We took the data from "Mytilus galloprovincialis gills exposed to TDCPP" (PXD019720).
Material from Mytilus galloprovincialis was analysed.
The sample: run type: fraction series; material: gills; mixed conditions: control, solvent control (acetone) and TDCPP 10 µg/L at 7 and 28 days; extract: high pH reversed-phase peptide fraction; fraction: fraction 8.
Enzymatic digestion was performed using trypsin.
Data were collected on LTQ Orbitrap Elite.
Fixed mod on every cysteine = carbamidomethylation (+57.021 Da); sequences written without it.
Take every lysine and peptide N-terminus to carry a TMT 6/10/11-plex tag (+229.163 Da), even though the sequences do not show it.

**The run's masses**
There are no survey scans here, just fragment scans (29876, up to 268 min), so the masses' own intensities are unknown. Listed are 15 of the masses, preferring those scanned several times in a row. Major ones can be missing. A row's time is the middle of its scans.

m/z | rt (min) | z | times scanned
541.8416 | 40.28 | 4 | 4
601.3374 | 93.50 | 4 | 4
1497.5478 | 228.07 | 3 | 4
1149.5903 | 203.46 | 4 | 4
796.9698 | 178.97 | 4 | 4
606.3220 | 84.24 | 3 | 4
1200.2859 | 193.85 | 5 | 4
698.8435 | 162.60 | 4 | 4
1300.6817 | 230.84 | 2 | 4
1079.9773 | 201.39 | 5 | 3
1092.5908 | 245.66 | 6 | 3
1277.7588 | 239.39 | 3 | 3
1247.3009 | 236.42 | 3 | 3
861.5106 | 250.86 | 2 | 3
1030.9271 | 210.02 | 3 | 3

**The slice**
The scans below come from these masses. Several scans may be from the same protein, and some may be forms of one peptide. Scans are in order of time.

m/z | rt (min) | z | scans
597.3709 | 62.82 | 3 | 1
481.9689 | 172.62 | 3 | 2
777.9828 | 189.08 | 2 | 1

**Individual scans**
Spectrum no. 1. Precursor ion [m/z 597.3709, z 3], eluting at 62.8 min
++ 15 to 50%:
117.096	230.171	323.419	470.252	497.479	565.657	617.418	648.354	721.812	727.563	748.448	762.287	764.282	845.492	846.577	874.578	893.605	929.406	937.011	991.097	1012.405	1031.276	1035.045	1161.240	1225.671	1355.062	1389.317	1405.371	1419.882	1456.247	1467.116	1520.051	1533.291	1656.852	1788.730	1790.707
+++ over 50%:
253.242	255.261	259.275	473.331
Annotated peaks: y2 473.331; b4 874.578; cleaved tag 230.171; a4 846.577; y6 845.492; y5 748.448
Putative peptide: KLSSAPSSTPK
Conf.: medium, 70%
Source protein: non-specific serine/threonine protein kinase (MGAL_10B037086, A0A8B6CJ65), if the peptide is right

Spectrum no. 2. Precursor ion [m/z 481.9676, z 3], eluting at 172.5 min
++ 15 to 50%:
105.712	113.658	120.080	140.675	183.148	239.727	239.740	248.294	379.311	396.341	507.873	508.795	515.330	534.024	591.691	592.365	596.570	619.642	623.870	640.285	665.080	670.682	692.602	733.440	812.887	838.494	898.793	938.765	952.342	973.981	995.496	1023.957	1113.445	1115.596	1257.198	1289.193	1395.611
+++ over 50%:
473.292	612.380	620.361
Annotated peaks: y5 612.380; b4 620.361; b3 473.292; immonium F 120.080; b5 733.440; y4 515.330; a4 592.365
Putative peptide: TAAFLVPILNR
Conf.: high, 99%
Source protein: RNA helicase (MGAL_10B055358, A0A8B6C6W9)

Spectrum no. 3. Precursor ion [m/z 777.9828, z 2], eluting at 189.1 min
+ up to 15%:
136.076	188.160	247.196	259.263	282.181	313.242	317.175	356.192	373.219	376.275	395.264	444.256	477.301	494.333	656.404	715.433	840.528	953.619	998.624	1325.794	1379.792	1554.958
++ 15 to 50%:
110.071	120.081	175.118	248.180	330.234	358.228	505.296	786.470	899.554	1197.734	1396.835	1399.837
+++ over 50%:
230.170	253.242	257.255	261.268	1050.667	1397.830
Annotated peaks: cleaved tag 230.170; y10 1050.667; b1 358.228; b5 786.470; y11 1197.734; b6 899.554; a1 330.234; b2 505.296; y1 175.118; immonium F 120.081; y3-NH3 356.192; internal PLAL 395.264; p 1554.958; y8 840.528; b4 715.433; b7 998.624; y3 373.219; internal PLA 282.181; y6 656.404; internal PLALV 494.333; y4 444.256; y9 953.619
Putative peptide: QFPLALVLAPTR
Conf.: high, 99%
Source protein: RNA helicase (MGAL_10B055358, A0A8B6C6W9)

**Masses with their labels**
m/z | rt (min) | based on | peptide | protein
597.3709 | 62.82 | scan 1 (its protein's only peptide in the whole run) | KLSSAPSSTPK (uncertain) | non-specific serine/threonine protein kinase (A0A8B6CJ65), if the peptide is right (rests on one peptide)
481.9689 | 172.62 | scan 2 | TAAFLVPILNR | RNA helicase (A0A8B6C6W9)
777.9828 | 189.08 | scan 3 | QFPLALVLAPTR | RNA helicase (A0A8B6C6W9)

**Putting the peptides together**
- Scans 2 and 3: 2 peptides of RNA helicase (MGAL_10B055358, A0A8B6C6W9). These scans cover residues 399-409 and 431-442 of its 820 residues.